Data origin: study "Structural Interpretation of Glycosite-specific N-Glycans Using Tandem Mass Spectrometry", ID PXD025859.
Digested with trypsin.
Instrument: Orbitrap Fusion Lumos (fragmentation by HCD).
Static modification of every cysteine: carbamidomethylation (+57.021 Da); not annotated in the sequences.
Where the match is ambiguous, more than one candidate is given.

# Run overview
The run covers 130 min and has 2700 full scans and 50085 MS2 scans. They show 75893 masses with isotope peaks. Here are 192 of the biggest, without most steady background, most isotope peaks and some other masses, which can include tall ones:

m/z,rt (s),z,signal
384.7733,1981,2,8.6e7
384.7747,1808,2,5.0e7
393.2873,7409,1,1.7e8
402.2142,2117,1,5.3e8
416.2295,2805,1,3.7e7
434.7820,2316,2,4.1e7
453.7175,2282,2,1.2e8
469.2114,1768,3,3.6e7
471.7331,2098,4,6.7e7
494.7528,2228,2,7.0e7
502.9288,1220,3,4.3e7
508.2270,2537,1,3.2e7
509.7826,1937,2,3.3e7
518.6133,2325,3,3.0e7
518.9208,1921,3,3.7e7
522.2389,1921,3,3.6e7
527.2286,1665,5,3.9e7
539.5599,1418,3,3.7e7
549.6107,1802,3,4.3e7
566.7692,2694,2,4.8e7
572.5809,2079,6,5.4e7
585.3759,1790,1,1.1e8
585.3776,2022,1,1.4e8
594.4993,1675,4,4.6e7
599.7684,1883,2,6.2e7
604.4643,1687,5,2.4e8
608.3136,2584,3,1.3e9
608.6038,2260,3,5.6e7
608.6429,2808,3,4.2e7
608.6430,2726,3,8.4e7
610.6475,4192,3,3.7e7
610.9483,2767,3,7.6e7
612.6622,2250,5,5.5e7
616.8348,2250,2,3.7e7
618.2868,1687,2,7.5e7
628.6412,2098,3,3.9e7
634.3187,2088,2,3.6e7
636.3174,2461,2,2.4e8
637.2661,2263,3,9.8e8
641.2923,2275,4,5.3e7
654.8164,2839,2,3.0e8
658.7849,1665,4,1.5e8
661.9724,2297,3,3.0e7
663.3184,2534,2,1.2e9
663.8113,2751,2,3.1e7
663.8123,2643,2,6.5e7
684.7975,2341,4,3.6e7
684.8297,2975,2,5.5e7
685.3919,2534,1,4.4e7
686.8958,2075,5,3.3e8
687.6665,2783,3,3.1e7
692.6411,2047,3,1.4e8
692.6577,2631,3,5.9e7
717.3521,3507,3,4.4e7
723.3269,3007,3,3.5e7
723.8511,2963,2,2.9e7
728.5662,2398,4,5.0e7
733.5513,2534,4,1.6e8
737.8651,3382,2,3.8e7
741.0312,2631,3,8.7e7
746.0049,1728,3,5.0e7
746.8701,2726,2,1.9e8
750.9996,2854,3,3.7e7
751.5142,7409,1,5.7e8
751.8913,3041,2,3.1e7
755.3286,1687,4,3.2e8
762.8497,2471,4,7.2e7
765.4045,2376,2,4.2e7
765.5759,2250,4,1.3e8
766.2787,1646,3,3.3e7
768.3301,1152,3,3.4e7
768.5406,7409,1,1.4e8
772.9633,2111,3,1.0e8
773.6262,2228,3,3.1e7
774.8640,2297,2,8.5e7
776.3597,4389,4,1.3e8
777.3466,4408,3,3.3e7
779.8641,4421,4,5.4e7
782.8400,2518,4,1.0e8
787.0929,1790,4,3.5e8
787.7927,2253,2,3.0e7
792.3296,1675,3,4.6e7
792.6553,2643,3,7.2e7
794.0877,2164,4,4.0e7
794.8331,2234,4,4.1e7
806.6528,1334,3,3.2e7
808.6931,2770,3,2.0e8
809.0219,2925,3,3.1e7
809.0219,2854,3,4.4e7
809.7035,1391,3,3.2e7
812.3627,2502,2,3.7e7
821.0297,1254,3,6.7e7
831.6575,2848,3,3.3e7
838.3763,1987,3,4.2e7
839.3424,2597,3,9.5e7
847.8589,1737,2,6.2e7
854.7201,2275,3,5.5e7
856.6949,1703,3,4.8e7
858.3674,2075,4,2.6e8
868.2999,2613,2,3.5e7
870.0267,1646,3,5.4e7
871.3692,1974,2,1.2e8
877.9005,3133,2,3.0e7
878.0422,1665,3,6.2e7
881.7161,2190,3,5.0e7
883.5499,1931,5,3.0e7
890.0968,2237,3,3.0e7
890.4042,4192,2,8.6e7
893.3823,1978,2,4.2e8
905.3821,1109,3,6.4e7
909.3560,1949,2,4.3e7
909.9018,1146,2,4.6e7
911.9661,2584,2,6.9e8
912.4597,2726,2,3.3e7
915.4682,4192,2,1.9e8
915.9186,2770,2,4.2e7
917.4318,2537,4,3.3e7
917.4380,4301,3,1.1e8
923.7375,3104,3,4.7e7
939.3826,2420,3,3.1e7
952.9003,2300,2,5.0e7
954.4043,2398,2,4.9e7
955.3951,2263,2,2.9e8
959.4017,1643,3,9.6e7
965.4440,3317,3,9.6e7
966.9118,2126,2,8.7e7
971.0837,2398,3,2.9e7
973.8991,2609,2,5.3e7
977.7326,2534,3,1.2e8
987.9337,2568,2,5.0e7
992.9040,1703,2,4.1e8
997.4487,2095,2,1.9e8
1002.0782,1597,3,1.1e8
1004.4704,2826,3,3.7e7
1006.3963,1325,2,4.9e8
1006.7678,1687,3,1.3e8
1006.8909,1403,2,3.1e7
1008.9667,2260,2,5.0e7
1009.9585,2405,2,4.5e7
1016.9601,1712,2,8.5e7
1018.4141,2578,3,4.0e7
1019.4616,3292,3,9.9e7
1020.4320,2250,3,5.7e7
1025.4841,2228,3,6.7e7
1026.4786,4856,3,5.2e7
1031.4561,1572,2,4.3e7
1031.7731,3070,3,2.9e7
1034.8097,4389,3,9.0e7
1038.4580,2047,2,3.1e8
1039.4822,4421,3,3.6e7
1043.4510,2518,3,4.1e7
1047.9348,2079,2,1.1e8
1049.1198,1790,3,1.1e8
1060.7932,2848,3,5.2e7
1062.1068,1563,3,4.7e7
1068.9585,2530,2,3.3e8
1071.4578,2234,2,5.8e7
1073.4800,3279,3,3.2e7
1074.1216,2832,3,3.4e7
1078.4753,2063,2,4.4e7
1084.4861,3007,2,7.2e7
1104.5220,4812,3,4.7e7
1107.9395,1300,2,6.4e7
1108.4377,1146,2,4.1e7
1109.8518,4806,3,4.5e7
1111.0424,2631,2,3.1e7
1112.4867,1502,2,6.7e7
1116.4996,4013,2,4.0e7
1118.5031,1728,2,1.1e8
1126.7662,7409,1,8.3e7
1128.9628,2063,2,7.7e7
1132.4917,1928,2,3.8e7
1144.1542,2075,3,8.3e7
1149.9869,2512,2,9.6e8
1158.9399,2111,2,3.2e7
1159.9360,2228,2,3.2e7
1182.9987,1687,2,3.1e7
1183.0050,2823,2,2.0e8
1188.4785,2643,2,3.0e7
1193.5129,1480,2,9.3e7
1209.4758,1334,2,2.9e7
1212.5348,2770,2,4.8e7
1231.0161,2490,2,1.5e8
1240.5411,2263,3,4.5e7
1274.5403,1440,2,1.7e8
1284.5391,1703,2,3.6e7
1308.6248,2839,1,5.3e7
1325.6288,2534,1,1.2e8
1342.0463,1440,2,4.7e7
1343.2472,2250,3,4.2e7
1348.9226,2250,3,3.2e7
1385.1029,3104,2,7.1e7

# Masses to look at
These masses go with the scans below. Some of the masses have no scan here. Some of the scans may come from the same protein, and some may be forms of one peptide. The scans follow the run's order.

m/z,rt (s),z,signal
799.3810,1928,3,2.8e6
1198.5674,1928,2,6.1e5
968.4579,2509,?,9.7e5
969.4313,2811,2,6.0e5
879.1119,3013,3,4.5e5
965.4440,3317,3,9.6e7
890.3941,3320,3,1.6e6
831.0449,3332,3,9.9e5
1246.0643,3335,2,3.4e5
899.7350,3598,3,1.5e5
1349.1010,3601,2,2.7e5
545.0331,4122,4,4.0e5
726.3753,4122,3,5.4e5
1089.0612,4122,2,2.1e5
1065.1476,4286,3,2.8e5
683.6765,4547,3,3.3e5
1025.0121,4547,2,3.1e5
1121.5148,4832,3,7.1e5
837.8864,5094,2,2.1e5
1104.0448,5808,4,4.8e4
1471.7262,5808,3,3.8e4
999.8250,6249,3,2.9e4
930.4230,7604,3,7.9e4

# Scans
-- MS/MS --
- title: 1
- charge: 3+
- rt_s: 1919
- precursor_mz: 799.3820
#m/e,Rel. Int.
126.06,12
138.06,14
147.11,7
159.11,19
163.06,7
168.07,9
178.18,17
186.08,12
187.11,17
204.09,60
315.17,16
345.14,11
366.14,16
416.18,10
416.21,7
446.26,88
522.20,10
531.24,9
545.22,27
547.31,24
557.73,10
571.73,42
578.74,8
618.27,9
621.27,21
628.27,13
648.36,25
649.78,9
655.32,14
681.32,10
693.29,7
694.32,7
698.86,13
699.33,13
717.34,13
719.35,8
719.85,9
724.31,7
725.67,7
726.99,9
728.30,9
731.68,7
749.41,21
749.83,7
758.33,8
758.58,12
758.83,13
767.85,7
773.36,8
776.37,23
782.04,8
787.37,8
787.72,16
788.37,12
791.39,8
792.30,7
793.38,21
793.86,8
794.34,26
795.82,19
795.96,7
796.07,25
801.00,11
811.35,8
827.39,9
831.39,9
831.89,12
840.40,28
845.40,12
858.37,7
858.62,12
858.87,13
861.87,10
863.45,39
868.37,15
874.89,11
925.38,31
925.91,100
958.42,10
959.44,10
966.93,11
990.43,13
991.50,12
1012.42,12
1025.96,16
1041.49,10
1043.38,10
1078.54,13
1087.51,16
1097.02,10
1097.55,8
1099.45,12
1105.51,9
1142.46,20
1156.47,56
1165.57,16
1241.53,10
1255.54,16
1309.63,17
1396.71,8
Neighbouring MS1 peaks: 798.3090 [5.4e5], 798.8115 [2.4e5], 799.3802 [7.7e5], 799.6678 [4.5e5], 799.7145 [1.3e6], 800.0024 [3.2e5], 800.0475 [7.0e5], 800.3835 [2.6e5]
Labelled peaks: 147.11 y1 +K | 446.26 y4 +PTT | 547.31 y5 +T | 648.36 y6 +T | 749.41 y7 +T | 863.45 y8 +N | 991.50 y9 +Q | 1078.54 y10 +S | 1165.57 y11 +S | 1309.63 y13 +GS | 655.32 y13++ | 719.35 y14++ +Q | 776.37 y15++ +N | 840.40 y16++ +Q | 1041.49 y20++ | 1105.51 y21++ +Q | 187.11 b2 +SV | 315.17 b3 +Q | 416.21 b4 +T | 531.24 b5 +N[Deamidated] | 618.27 b6 +S | 717.34 b7 +V | 845.40 b8 +Q | 959.44 b9 +N | 1087.51 b10 +Q | 767.85 y15-NH3++ | 831.39 y16-H2O++ | 831.89 y16-NH3++ | 699.33 b7-H2O | 827.39 b8-H2O | 159.11 a2 | 793.38 prec-H2O+++ | 345.14 QTN[Deamidated] internal | 719.85 y14++ 13C
Peptide candidates:
1) SVQTN[Deamidated]SVQNQGSSSQNTTTPTTK (very strong, 99%)

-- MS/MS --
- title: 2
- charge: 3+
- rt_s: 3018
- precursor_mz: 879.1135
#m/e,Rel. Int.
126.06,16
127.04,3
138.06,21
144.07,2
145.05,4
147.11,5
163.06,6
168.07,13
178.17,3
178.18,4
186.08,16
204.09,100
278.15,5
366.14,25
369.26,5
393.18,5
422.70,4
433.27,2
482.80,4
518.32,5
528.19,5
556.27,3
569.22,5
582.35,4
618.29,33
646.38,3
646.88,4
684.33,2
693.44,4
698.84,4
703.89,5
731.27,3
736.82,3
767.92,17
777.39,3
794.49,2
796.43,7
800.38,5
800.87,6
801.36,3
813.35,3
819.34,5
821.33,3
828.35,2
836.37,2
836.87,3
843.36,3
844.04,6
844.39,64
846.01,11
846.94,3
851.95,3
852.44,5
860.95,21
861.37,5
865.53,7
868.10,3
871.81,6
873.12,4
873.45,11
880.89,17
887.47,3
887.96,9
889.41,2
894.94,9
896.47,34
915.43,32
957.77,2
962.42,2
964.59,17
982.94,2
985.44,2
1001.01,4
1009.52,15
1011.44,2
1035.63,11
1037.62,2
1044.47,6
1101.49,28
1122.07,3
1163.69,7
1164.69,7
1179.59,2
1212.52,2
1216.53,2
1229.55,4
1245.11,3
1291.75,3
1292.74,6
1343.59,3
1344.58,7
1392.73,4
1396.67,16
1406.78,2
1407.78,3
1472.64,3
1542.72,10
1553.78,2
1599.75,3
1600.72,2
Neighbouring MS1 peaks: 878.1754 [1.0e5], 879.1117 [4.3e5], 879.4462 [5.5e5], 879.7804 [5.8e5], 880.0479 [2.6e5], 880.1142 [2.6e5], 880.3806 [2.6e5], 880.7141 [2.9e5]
Labelled peaks: 147.11 y1 +K | 278.15 y2 +M | 393.18 y3 +D | 618.29 y5 +PQ | 844.39 y7 +PE | 422.70 y7++ | 915.43 y8 +A | 1044.47 y9 +E | 1101.49 y10 +G | 1229.55 y11 +Q | 1344.58 y12 +N[Deamidated] | 1472.64 y13 +Q | 736.82 y13++ | 836.37 y15++ +AQ | 369.26 b3 +VLR | 693.44 b6 +PQV | 794.49 b7 +T | 865.53 b8 +A | 433.27 b8++ | 964.59 b9 +V | 482.80 b9++ | 1035.63 b10 +A | 518.32 b10++ | 1163.69 b11 +Q | 582.35 b11++ | 1291.75 b12 +Q | 646.38 b12++ | 1406.78 b13 +N[Deamidated] | 703.89 b13++ | 767.92 b14++ +Q | 796.43 b15++ +G | 860.95 b16++ +E | 896.47 b17++ +A | 1009.52 b19++ +PE | 1122.07 b21++ +PQ | 1179.59 b22++ +D | 1245.11 b23++ +M | 1212.52 y11-NH3 | 851.95 b16-H2O++ | 852.44 b16-NH3++ | 887.47 b17-H2O++ | 887.96 b17-NH3++ | 1001.01 b19-NH3++ | 646.88 b12++ 13C | 836.87 y15++ 13C | 1164.69 b11 13C | 1407.78 b13 13C
Peptide candidates:
1) VLRPQVTAVAQQN[Deamidated]QGEAPEPQDMK (moderate, 80%)
2) VLRPQVTAVAQQ[Deamidated]NQGEAPEPQDMK (very weak, 20%)
The site of the modification is ambiguous.

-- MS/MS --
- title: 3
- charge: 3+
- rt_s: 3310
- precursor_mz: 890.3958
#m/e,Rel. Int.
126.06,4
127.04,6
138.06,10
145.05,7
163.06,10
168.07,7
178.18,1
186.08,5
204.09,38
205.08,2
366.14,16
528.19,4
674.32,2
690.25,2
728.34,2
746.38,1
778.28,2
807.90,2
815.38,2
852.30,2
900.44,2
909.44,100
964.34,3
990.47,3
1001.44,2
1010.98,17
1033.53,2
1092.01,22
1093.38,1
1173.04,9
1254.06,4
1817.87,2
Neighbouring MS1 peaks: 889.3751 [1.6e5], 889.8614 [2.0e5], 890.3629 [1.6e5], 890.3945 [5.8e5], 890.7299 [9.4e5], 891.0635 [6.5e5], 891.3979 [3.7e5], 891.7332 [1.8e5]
Labelled peaks: nothing assigned
Peptide candidates: none found

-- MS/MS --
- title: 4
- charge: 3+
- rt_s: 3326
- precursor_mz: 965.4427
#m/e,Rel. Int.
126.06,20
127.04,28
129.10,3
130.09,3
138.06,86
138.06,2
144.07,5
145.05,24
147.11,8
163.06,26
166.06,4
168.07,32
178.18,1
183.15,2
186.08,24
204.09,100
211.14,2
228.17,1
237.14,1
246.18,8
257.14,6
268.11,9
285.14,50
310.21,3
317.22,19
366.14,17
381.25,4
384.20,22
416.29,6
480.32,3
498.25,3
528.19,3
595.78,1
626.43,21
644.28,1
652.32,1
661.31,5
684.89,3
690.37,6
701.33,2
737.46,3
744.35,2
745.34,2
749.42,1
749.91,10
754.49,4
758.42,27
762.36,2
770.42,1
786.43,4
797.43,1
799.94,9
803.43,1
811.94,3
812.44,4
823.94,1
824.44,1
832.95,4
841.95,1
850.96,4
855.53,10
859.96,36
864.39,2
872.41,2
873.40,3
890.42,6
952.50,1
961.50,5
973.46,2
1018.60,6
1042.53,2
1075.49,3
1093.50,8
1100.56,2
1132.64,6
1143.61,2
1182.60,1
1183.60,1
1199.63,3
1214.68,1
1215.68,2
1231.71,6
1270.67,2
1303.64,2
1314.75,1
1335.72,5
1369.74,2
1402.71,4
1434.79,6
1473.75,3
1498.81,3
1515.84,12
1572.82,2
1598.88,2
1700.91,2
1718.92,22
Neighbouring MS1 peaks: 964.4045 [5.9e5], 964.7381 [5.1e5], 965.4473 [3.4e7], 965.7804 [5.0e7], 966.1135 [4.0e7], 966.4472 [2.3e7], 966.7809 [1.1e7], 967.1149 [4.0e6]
Labelled peaks: 147.11 y1 +K | 246.18 y2 +V | 762.36 y7 | 1303.64 y12 | 652.32 y12++ | 1402.71 y13 +V | 1515.84 y14 +I | 758.42 y14++ | 129.10 y1-H2O | 130.09 y1-NH3 | 228.17 y2-H2O | 745.34 y7-NH3 | 1498.81 y14-NH3 | 749.42 y14-H2O++ | 749.91 y14-NH3++ | 1093.50 b19-H2O++
Peptide candidates:
1) NYM[Oxidation]SNPSYNYEIVNRASLACGPMVK (strong, 90%)

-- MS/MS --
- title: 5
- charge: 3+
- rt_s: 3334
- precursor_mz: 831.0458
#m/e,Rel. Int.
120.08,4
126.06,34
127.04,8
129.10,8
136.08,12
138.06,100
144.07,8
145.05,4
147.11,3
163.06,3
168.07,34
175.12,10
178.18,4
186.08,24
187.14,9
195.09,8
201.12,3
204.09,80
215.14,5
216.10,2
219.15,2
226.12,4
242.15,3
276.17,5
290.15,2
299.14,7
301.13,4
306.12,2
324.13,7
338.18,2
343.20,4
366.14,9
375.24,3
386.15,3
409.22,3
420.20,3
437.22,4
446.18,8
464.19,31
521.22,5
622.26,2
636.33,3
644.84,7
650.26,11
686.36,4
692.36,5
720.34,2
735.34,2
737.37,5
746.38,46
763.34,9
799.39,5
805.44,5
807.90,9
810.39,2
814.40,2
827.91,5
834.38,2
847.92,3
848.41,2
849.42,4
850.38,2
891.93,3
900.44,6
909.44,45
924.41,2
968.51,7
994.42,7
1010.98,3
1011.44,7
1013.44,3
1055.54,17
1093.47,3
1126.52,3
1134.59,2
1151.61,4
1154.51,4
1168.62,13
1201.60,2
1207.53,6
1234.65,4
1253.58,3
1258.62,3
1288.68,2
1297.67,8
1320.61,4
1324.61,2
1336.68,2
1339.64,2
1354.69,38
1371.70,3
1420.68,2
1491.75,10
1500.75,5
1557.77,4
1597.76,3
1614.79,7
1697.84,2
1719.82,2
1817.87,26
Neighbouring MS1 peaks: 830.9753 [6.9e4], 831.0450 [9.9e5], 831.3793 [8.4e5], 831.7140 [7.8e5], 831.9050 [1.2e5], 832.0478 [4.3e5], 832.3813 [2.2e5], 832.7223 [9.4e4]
Labelled peaks: 175.12 y1 +R | 276.17 y2 +T | 375.24 y3 +V | 1151.61 y10 | 1288.68 y11 +H | 644.84 y11++ | 464.19 b3 +YYH | 521.22 b4 +G | 650.26 b5 +E | 763.34 b6 +L | 850.38 b7 +S | 1013.44 b8 +Y | 1126.52 b9 +L | 1339.64 b11 +NV | 1134.59 y10-NH3 | 636.33 y11-NH3++ | 446.18 b3-H2O | 299.14 a2 | 622.26 a5 | 735.34 a6 | 138.06 oxonium HexNAc fragment | 144.07 oxonium HexNAc fragment | 168.07 oxonium HexNAc-2H2O | 186.08 oxonium HexNAc-H2O | 204.09 oxonium HexNAc | 366.14 oxonium HexHexNAc | 807.90 Y0++ | 909.44 Y1++ | 1010.98 Y2++ | 1614.79 Y0 | 1817.87 Y1 | 195.09 HG internal | 201.12 LS internal | 301.13 YH internal | 306.12 HGE-H2O internal | 324.13 HGE internal | 437.22 HGEL internal | 136.08 immonium Y
Peptide candidates:
1) YYHGELSYLNVTR plus an N-glycan near 876 Da; its composition is open (strong, 90%)

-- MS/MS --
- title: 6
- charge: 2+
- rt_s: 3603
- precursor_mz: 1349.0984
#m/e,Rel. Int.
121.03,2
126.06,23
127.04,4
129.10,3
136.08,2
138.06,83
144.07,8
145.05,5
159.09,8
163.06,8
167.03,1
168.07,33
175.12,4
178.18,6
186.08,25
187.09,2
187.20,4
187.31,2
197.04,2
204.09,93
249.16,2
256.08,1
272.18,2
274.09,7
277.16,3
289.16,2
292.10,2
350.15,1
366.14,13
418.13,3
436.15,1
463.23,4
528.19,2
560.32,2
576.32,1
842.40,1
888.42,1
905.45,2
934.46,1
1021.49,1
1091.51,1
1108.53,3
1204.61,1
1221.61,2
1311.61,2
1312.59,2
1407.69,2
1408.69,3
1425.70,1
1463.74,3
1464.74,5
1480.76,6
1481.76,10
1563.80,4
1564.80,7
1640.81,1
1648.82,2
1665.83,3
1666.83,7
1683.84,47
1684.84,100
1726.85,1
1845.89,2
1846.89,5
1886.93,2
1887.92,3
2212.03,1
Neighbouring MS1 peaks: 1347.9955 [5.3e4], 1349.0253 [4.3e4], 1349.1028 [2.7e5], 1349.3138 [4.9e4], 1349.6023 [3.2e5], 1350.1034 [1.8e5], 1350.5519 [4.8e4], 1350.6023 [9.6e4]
Labelled peaks: 175.12 y1 +R | 289.16 y2 +N | 560.32 y5 +GTI | 905.45 y9 | 1204.61 y11 +WI | 277.16 b2 +LY | 463.23 b3 +W | 576.32 b4 +I | 888.42 y9-NH3 | 249.16 a2 | 138.06 oxonium HexNAc fragment | 144.07 oxonium HexNAc fragment | 168.07 oxonium HexNAc-2H2O | 186.08 oxonium HexNAc-H2O | 204.09 oxonium HexNAc | 366.14 oxonium HexHexNAc | 528.19 oxonium Hex2HexNAc | 1480.76 Y0 | 1683.84 Y1 | 1886.93 Y2 | 350.15 YW internal | 136.08 immonium Y | 159.09 immonium W | 1481.76 Y0 13C | 1887.92 Y2 13C
Peptide candidates:
1) LYWISSGNGTINR, glycosylated (about 1216 Da of glycan, composition uncertain) (strong, 90%)

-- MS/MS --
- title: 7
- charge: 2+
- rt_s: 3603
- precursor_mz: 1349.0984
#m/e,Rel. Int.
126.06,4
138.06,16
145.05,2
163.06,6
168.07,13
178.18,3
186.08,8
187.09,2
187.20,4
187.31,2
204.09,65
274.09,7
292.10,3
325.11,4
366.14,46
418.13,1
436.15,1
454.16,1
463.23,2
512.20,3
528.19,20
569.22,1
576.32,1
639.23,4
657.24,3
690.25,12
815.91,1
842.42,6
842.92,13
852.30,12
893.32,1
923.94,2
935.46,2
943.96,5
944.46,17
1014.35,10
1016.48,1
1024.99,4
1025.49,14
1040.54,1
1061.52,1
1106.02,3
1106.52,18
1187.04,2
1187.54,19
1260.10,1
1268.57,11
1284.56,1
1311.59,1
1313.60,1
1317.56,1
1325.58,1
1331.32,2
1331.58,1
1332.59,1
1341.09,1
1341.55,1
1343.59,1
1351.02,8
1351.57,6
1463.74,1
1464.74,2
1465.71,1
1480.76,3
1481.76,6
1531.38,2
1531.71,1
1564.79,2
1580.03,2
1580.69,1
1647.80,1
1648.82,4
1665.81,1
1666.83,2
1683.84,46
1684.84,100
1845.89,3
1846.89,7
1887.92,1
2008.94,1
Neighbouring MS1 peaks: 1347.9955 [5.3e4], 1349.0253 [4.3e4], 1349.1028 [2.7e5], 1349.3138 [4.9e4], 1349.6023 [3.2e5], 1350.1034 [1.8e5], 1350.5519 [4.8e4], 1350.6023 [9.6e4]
Labelled peaks: nothing assigned
Peptide candidates: not identified

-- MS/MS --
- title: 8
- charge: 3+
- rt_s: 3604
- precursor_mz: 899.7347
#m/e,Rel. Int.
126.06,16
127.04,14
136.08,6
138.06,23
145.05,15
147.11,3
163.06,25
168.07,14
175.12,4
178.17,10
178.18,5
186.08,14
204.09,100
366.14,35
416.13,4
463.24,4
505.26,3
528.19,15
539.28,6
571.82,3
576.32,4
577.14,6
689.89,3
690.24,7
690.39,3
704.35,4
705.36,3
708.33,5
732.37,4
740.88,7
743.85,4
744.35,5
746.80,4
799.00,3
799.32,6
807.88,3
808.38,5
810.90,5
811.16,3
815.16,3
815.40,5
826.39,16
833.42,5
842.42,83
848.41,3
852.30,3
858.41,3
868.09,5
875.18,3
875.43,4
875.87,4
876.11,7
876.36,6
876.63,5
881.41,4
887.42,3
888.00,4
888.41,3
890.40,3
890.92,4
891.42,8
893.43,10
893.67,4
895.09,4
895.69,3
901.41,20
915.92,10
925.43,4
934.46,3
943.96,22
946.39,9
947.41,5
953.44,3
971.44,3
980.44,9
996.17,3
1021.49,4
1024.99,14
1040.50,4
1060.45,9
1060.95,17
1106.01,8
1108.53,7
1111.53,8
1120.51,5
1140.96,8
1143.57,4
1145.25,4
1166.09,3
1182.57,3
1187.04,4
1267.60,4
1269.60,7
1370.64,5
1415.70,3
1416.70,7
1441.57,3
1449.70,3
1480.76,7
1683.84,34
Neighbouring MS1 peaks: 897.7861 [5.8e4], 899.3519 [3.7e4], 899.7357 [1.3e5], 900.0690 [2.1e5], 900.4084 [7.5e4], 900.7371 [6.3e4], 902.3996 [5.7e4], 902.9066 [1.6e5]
Labelled peaks: 175.12 y1 +R | 463.24 b3 +LYW | 576.32 b4 +I | 887.42 y9-H2O | 888.41 y9-NH3 | 732.37 b6-H2O | 138.06 oxonium HexNAc fragment | 168.07 oxonium HexNAc-2H2O | 186.08 oxonium HexNAc-H2O | 204.09 oxonium HexNAc | 366.14 oxonium HexHexNAc | 528.19 oxonium Hex2HexNAc | 740.88 Y0++ | 842.42 Y1++ | 943.96 Y2++ | 1024.99 Y3++ | 1106.01 Y4++ | 1187.04 Y5++ | 1480.76 Y0 | 1683.84 Y1 | 136.08 immonium Y
Peptide candidates:
1) LYWISSGN[Glycan:HexNAc2Hex5]GTINR (strong, 90%)

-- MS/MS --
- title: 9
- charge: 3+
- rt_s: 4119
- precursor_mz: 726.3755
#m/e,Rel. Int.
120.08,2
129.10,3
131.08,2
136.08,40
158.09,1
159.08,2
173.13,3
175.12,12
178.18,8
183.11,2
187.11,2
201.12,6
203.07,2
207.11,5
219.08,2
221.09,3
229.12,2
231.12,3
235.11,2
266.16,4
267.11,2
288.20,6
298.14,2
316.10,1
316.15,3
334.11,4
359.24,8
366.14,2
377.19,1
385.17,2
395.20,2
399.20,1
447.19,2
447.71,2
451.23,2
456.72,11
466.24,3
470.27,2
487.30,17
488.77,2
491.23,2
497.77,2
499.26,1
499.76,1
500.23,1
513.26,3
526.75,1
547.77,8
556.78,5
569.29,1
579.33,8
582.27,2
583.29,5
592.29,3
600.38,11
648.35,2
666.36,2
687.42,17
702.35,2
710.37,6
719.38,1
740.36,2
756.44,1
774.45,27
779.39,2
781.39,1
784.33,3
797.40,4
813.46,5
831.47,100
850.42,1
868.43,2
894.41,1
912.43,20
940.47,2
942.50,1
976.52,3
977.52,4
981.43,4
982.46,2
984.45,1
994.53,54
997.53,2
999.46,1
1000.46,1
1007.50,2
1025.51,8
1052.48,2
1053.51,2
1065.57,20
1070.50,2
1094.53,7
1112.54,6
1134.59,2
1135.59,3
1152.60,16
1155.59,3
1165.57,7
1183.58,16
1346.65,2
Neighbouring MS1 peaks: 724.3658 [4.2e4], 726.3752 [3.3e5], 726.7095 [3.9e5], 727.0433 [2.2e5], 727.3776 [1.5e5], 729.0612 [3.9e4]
Labelled peaks: 175.12 y1 +R | 288.20 y2 +L | 359.24 y3 +A | 487.30 y4 +Q | 600.38 y5 +I | 687.42 y6 +S | 774.45 y7 +S | 831.47 y8 +G | 994.53 y9 +Y | 497.77 y9++ | 1065.57 y10 +A | 1152.60 y11 +S | 266.16 b2 +KH | 395.20 b3 +E | 466.24 b4 +A | 579.33 b5 +L | 710.37 b6 +M | 797.40 b7 +S | 399.20 b7++ | 912.43 b8 +D | 456.72 b8++ | 1025.51 b9 +L | 513.26 b9++ | 1112.54 b10 +S | 556.78 b10++ | 1183.58 b11 +A | 592.29 b11++ | 1346.65 b12 +Y | 158.09 y1-NH3 | 470.27 y4-NH3 | 756.44 y7-H2O | 813.46 y8-H2O | 976.52 y9-H2O | 488.77 y9-H2O++ | 1134.59 y11-H2O | 377.19 b3-H2O | 779.39 b7-H2O | 894.41 b8-H2O | 447.71 b8-H2O++ | 1007.50 b9-H2O | 1094.53 b10-H2O | 547.77 b10-H2O++ | 1165.57 b11-H2O | 583.29 b11-H2O++ | 131.08 SA-CO internal | 159.08 SA internal | 173.13 LS-CO internal | 183.11 LS-H2O internal | 201.12 LS internal | 203.07 SD internal | 207.11 AY-CO internal | 219.08 MS internal | 221.09 YG internal | 229.12 DL internal | 235.11 AY internal | 267.11 HE internal | 298.14 SDL-H2O internal | 316.10 MSD-H2O internal | 316.15 SDL internal | 334.11 MSD internal | 447.19 LMSD internal | 451.23 HEAL internal | 136.08 immonium Y | 977.52 y9-H2O 13C | 1135.59 y11-H2O 13C
Peptide candidates:
1) KHEALMSDLSAYGSSIQALR (very strong, 99%)

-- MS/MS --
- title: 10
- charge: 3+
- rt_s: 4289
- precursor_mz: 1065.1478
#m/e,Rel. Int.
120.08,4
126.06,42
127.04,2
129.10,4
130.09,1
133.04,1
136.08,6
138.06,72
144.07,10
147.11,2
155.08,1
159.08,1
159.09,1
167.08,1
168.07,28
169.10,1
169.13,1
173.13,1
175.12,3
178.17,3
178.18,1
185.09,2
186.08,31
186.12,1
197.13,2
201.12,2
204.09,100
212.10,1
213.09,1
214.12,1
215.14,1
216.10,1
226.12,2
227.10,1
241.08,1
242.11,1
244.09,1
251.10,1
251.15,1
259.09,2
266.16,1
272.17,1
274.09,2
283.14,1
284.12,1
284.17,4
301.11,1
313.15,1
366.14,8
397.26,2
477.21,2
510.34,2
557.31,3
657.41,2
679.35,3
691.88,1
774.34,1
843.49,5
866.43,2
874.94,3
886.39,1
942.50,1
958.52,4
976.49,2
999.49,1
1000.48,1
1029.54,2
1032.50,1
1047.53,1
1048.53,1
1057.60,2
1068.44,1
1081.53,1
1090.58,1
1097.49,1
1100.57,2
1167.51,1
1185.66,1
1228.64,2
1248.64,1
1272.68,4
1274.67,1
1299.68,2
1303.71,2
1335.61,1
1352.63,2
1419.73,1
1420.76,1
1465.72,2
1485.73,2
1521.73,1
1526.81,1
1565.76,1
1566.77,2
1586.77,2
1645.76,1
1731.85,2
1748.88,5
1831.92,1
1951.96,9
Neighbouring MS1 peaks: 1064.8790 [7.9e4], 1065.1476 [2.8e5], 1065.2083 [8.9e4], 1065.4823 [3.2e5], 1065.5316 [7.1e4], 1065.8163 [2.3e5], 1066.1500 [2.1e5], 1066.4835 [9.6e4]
Labelled peaks: 147.11 y1 +K | 284.17 y2 +H | 397.26 y3 +I | 510.34 y4 +L | 657.41 y5 +F | 843.49 y6 +W | 958.52 y7 +D | 1057.60 y8 +V | 1272.68 y10 +SQ | 1419.73 y11 +F | 159.08 b2 +AS | 216.10 b3 +G | 477.21 b5 +NF | 1352.63 b12 | 1465.72 b13 +I | 129.10 y1-H2O | 130.09 y1-NH3 | 266.16 y2-H2O | 774.34 b8-NH3 | 1335.61 b12-NH3 | 138.06 oxonium HexNAc fragment | 144.07 oxonium HexNAc fragment | 168.07 oxonium HexNAc-2H2O | 186.08 oxonium HexNAc-H2O | 204.09 oxonium HexNAc | 366.14 oxonium HexHexNAc | 874.94 Y0++ | 976.49 Y1++ | 1748.88 Y0 | 1951.96 Y1 | 251.15 IH internal | 120.08 immonium F | 159.09 immonium W
Peptide candidates:
1) ASGNFSQVDWFLIHK plus an N-glycan near 1445 Da; its composition is open (strong, 90%)

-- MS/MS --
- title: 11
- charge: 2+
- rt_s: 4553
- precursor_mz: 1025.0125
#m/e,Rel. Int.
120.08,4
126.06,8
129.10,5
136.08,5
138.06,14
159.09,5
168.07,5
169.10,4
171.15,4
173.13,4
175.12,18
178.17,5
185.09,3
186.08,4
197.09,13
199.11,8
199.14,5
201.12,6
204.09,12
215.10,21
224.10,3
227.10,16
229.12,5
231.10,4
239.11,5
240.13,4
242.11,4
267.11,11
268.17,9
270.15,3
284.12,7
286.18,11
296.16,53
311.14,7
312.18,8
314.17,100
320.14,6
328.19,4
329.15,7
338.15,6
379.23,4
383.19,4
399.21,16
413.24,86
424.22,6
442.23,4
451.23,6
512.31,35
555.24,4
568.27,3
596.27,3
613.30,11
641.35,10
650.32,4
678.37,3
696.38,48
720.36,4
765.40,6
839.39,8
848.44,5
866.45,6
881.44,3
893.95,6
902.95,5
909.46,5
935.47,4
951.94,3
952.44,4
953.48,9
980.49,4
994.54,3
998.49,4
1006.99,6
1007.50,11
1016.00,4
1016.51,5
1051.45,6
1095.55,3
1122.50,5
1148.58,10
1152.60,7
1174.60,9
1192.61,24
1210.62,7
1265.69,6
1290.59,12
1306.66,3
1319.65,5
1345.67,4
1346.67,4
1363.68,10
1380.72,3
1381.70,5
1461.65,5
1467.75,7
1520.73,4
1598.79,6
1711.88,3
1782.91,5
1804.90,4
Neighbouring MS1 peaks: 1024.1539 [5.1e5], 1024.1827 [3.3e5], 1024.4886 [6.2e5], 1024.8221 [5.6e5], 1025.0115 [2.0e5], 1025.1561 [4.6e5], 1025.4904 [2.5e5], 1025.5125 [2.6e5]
Compared with scan 9, the neutral mass is about 128.09 Da lighter. The peaks in common include scan 9's y1 and y11. Shifted by that mass: scan 9's b3 to 267.11 (b2 here), b4 to 338.15 (b3 here), b5 to 451.23 (b4 here).
Labelled peaks: 175.12 y1 +R | 1152.60 y11 | 1265.69 y12 +L | 1380.72 y13 +D | 1467.75 y14 +S | 1598.79 y15 +M | 1711.88 y16 +L | 1782.91 y17 +A | 267.11 b2 +HE | 338.15 b3 +A | 451.23 b4 +L | 320.14 b3-H2O | 239.11 a2 | 1016.00 prec-H2O++ | 1016.51 prec-NH3++ | 136.08 immonium Y
Peptide candidates:
1) HEALMSDLSAYGSSIQALR (strong, 90%)

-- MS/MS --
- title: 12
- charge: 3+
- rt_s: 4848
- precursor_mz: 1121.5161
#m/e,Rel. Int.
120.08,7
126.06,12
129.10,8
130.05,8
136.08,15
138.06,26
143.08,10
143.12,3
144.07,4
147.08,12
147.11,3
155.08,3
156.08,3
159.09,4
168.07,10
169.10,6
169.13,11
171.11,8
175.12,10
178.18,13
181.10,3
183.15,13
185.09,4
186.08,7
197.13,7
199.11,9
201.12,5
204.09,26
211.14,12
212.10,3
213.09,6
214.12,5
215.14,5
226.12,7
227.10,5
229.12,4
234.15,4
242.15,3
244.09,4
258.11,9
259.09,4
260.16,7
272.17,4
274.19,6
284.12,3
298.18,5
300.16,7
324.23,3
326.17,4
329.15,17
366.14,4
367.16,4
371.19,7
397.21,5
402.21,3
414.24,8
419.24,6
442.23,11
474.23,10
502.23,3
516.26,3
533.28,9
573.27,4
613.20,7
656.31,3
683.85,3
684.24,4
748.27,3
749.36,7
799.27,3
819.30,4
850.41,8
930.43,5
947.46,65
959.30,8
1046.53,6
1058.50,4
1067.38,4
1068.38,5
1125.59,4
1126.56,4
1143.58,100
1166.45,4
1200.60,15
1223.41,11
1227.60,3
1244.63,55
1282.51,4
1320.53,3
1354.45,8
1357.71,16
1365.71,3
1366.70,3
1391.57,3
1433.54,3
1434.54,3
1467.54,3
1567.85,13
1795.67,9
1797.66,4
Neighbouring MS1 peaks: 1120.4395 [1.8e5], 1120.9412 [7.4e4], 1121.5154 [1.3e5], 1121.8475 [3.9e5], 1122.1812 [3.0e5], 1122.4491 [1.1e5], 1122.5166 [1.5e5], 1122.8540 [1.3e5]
Labelled peaks: 175.12 y1 +R | 419.24 y3 +PF | 533.28 y4 +N | 749.36 y6 +SE | 850.41 y7 +T | 947.46 y8 +P | 474.23 y8++ | 1046.53 y9 +V | 1143.58 y10 +P | 1244.63 y11 +T | 1357.71 y12 +I | 1567.85 y14 +PL | 143.08 b2 +AA | 214.12 b3 +A | 329.15 b4 +D | 442.23 b5 +L | 573.27 b6 +M | 1320.53 b12 | 1391.57 b13 +A | 1795.67 b16 +CED | 402.21 y3-NH3 | 516.26 y4-NH3 | 930.43 y8-NH3 | 1126.56 y10-NH3 | 1227.60 y11-NH3 | 656.31 b7-H2O | 414.24 a5 | 169.13 PV-CO internal | 171.11 TP-CO internal | 181.10 TP-H2O internal | 183.15 PL-CO internal | 185.09 DP-CO internal | 197.13 PV internal | 199.11 TP internal | 201.12 DL-CO internal | 211.14 PL internal | 212.10 NP internal | 213.09 DP internal | 215.14 IT internal | 229.12 DL internal | 244.09 EN internal | 258.11 AAD internal | 298.18 TPV internal | 300.16 ADL internal | 324.23 PLI internal | 326.17 DPL internal | 371.19 AADL internal | 120.08 immonium F | 136.08 immonium Y
Peptide candidates:
1) AAADLMTYCDAHACEDPLITPVPTSENPFR (very strong, 99%)

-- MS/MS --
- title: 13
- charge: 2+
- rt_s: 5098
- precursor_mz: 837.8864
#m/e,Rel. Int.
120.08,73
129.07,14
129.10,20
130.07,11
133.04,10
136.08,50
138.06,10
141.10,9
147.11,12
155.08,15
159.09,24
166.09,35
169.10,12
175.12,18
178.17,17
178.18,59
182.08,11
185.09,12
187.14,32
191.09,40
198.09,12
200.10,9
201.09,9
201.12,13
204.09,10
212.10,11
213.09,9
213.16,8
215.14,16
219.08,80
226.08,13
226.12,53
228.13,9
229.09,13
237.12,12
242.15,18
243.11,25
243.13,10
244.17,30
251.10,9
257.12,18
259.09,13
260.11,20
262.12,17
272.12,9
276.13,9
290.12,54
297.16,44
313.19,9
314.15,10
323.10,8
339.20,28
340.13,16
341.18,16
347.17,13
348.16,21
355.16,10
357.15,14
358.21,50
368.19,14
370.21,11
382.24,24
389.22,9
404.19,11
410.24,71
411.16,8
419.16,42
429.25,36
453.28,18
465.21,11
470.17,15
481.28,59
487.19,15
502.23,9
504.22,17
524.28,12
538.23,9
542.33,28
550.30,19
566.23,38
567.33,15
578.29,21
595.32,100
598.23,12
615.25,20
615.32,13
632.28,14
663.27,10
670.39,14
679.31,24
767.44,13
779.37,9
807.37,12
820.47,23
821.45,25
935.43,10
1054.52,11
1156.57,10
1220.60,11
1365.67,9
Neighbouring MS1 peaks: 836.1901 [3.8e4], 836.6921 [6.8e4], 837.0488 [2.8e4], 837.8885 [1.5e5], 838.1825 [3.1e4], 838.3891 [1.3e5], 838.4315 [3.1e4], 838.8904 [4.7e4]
Labelled peaks: 166.09 y1 +F | 237.12 y2 +A | 219.08 b2 +M[Oxidation]A | 290.12 b3 +A | 419.16 b4 +E | 566.23 b5 +F | 679.31 b6 +I | 807.37 b7 +Q | 935.43 b8 +Q | 347.17 y3-H2O | 348.16 y3-NH3 | 155.08 b2-CH4SO | 226.12 b3-CH4SO | 355.16 b4-CH4SO | 502.23 b5-CH4SO | 615.32 b6-CH4SO | 191.09 a2 | 262.12 a3 | 538.23 a5 | 779.37 a7 | 272.12 AAE internal | 314.15 NQA internal | 357.15 NNQ internal | 370.21 IQQ internal | 389.22 FIQ internal | 404.19 QQF internal | 504.22 QFNN internal | 120.08 immonium F
Peptide candidates:
1) M[Oxidation]AAEFIQQFNNQAF (very strong, 99%)

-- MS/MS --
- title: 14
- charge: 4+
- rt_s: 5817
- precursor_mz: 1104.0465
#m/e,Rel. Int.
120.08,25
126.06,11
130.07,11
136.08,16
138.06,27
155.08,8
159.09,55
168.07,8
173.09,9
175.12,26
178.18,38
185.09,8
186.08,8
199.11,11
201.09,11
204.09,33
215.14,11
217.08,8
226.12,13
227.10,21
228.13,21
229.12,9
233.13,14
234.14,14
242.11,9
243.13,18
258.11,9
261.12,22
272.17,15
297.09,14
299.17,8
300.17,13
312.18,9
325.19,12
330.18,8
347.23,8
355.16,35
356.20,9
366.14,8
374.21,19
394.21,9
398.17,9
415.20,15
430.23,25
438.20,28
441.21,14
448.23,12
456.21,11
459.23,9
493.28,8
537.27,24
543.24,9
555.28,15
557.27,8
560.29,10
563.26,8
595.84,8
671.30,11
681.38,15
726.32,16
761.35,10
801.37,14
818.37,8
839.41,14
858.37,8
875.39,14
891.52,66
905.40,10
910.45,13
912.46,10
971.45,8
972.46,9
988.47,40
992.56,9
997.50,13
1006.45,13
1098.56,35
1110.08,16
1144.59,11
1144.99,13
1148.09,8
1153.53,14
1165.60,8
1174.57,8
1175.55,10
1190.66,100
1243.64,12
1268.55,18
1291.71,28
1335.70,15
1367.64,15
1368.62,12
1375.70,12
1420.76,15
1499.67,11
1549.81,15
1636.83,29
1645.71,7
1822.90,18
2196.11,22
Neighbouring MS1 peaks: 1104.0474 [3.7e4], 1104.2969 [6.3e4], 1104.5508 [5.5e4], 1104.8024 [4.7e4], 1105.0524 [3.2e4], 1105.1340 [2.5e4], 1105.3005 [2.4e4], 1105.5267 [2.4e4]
Labelled peaks: 175.12 y1 +R | 312.18 y2 +H | 681.38 y6 | 891.52 y8 +PI | 992.56 y9 +T | 1190.66 y11 +PT | 595.84 y11++ | 1291.71 y12 +T | 1420.76 y13 +E | 1549.81 y14 +E | 1636.83 y15 +S | 1822.90 y16 +W | 2196.11 y19 +PYL | 1098.56 y19++ | 1148.09 y20++ +V | 1375.70 y24++ | 228.13 b2 +VQ | 299.17 b3 +A | 543.24 b5 +DE | 671.30 b6 +Q | 818.37 b7 +F | 875.39 b8 +G | 988.47 b9 +I | 858.37 b8-NH3 | 971.45 b9-NH3 | 185.09 SP internal | 199.11 TP internal | 217.08 SE internal | 227.10 PE internal | 229.12 LD internal | 233.13 PY-CO internal | 258.11 EQ internal | 261.12 PY internal | 272.17 IW-CO internal | 300.17 IW internal | 355.16 PEQ internal | 374.21 PYL internal | 415.20 WLD internal | 456.21 PEQT internal | 555.28 PEQTV internal | 560.29 PYLW internal | 120.08 immonium F | 136.08 immonium Y | 159.09 immonium W | 972.46 b9-NH3 13C
Peptide candidates:
1) VQADEQFGIWLDSSSPEQTVPYLWSEETPTTPIGQAIHR (very strong, 99%)

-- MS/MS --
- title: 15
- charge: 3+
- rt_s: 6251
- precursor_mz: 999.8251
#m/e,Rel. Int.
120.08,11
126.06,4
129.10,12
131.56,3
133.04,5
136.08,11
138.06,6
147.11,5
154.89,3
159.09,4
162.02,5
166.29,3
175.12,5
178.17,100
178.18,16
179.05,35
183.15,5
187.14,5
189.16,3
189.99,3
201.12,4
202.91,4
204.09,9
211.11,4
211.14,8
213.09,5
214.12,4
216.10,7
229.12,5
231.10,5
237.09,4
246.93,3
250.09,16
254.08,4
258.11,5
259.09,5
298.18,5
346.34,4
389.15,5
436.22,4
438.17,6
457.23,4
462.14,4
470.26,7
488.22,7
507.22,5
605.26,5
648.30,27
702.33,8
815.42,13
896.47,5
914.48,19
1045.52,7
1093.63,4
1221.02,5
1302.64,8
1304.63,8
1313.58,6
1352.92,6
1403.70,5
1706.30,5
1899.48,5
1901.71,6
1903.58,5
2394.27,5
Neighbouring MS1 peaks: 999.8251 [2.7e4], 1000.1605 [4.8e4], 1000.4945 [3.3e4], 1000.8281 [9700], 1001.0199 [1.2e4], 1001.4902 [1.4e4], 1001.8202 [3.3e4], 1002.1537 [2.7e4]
Labelled peaks: 179.05 y1 +C | 250.09 y2 +A | 438.17 y4 +ST | 648.30 y6 +PL | 702.33 b6 | 815.42 b7 +I | 914.48 b8 +V | 1045.52 b9 +M | 1302.64 b11 +QE | 211.14 b2-NH3 | 896.47 b8-H2O | 298.18 PLS internal | 389.15 MQE internal | 470.26 PLSTA internal | 488.22 VMQE internal | 507.22 SQQY internal | 133.04 immonium C(cam) | 136.08 immonium Y
Peptide candidates:
1) KVEETDIVMQEVETVSQQYLPLSTAC (strong, 90%)

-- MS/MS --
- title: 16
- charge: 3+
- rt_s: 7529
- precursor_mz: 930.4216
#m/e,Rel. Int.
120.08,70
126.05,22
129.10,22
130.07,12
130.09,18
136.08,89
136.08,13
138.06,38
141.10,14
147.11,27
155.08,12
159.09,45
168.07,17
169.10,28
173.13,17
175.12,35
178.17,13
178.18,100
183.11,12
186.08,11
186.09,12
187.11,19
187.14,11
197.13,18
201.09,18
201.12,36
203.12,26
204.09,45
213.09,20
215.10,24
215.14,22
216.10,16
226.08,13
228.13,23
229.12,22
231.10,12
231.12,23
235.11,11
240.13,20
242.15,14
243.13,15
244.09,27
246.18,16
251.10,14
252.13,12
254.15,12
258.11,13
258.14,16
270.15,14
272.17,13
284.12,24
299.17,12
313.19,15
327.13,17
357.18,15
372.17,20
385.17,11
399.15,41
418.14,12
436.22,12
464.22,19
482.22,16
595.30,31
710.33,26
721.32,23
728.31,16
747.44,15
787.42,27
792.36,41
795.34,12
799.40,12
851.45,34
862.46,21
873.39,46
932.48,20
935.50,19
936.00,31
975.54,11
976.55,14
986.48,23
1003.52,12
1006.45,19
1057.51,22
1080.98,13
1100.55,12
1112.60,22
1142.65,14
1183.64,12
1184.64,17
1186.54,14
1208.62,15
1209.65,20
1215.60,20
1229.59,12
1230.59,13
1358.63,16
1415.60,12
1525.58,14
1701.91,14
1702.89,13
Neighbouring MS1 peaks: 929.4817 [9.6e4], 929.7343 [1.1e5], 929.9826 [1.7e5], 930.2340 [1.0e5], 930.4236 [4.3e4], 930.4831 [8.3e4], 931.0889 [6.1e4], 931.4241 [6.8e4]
Labelled peaks: 147.11 y1 +K | 246.18 y2 +V | 721.32 y6 | 792.36 y7 +A | 1006.45 y9 +DV | 251.10 b2 +YS | 464.22 b4 +NV | 129.10 y1-H2O | 130.09 y1-NH3 | 436.22 a4 | 120.08 immonium F | 136.08 immonium Y
Peptide candidates:
1) YSNVVFLEVDVDDCQDVAADCEVK (strong, 90%)
Probable co-eluting peptide: GSITSVQAIYVPADDLTDPAPATTFAHLDATTVLSR, 4+, precursor 929.48. Ions: 175.12 y1 | 258.14 b3 | 747.44 y7 | 862.46 y8 | 975.54 y9 | 1112.60 y10 | 1183.64 y11

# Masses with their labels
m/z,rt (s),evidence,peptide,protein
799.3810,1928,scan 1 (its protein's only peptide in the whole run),SVQTN[Deamidated]SVQNQGSSSQNTTTPTTK,Inf2 (rests on one peptide)
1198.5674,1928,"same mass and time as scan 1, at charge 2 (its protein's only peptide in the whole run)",SVQTN[Deamidated]SVQNQGSSSQNTTTPTTK,Inf2 (rests on one peptide)
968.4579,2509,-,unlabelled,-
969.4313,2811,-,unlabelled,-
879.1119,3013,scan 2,VLRPQVTAVAQQN[Deamidated]QGEAPEPQDMK (site uncertain),Dync1h1
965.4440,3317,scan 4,NYM[Oxidation]SNPSYNYEIVNRASLACGPMVK,Dync1h1
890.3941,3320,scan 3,unlabelled,-
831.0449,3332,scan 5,"YYHGELSYLNVTR with an N-glycan of about 876 Da, composition not settled",Ctsd
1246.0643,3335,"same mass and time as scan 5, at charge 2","YYHGELSYLNVTR with an N-glycan of about 876 Da, composition not settled",Ctsd
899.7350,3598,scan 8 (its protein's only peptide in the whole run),LYWISSGN[Glycan:HexNAc2Hex5]GTINR,LRP1 (or a close relative) (rests on one peptide)
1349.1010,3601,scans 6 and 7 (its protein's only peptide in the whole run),LYWISSGNGTINR carrying about 1216 Da of N-glycan of unsettled composition,LRP1 (or a close relative) (rests on one peptide)
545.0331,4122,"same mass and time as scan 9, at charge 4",KHEALMSDLSAYGSSIQALR,Sptan1
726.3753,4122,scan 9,KHEALMSDLSAYGSSIQALR,Sptan1
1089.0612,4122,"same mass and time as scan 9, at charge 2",KHEALMSDLSAYGSSIQALR,Sptan1
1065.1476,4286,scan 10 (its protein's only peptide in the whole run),"ASGNFSQVDWFLIHK with an N-glycan of about 1445 Da, composition not settled",Mcam (rests on one peptide)
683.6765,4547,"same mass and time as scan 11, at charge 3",HEALMSDLSAYGSSIQALR,Sptan1
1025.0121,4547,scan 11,HEALMSDLSAYGSSIQALR,Sptan1
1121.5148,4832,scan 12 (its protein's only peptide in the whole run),AAADLMTYCDAHACEDPLITPVPTSENPFR,Gng3 (rests on one peptide)
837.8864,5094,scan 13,M[Oxidation]AAEFIQQFNNQAF,Nsf
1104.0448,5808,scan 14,VQADEQFGIWLDSSSPEQTVPYLWSEETPTTPIGQAIHR,Dync1h1
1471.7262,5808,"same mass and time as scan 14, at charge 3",VQADEQFGIWLDSSSPEQTVPYLWSEETPTTPIGQAIHR,Dync1h1
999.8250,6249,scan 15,KVEETDIVMQEVETVSQQYLPLSTAC,Dync1h1
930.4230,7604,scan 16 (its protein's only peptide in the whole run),YSNVVFLEVDVDDCQDVAADCEVK,Txn (rests on one peptide)

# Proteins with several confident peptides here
- Scans 2, 4, 14 and 15: 4 peptides of Cytoplasmic dynein 1 heavy chain 1 (Dync1h1, Q9JHU4). These scans cover residues 481-504, 3368-3392, 3781-3806 and 3949-3987 of its 4644 residues.
- Scans 9 and 11: 2 peptides of Spectrin alpha chain, non-erythrocytic 1 (Sptan1, P16546). These scans cover residues 931-950 of its 2472 residues.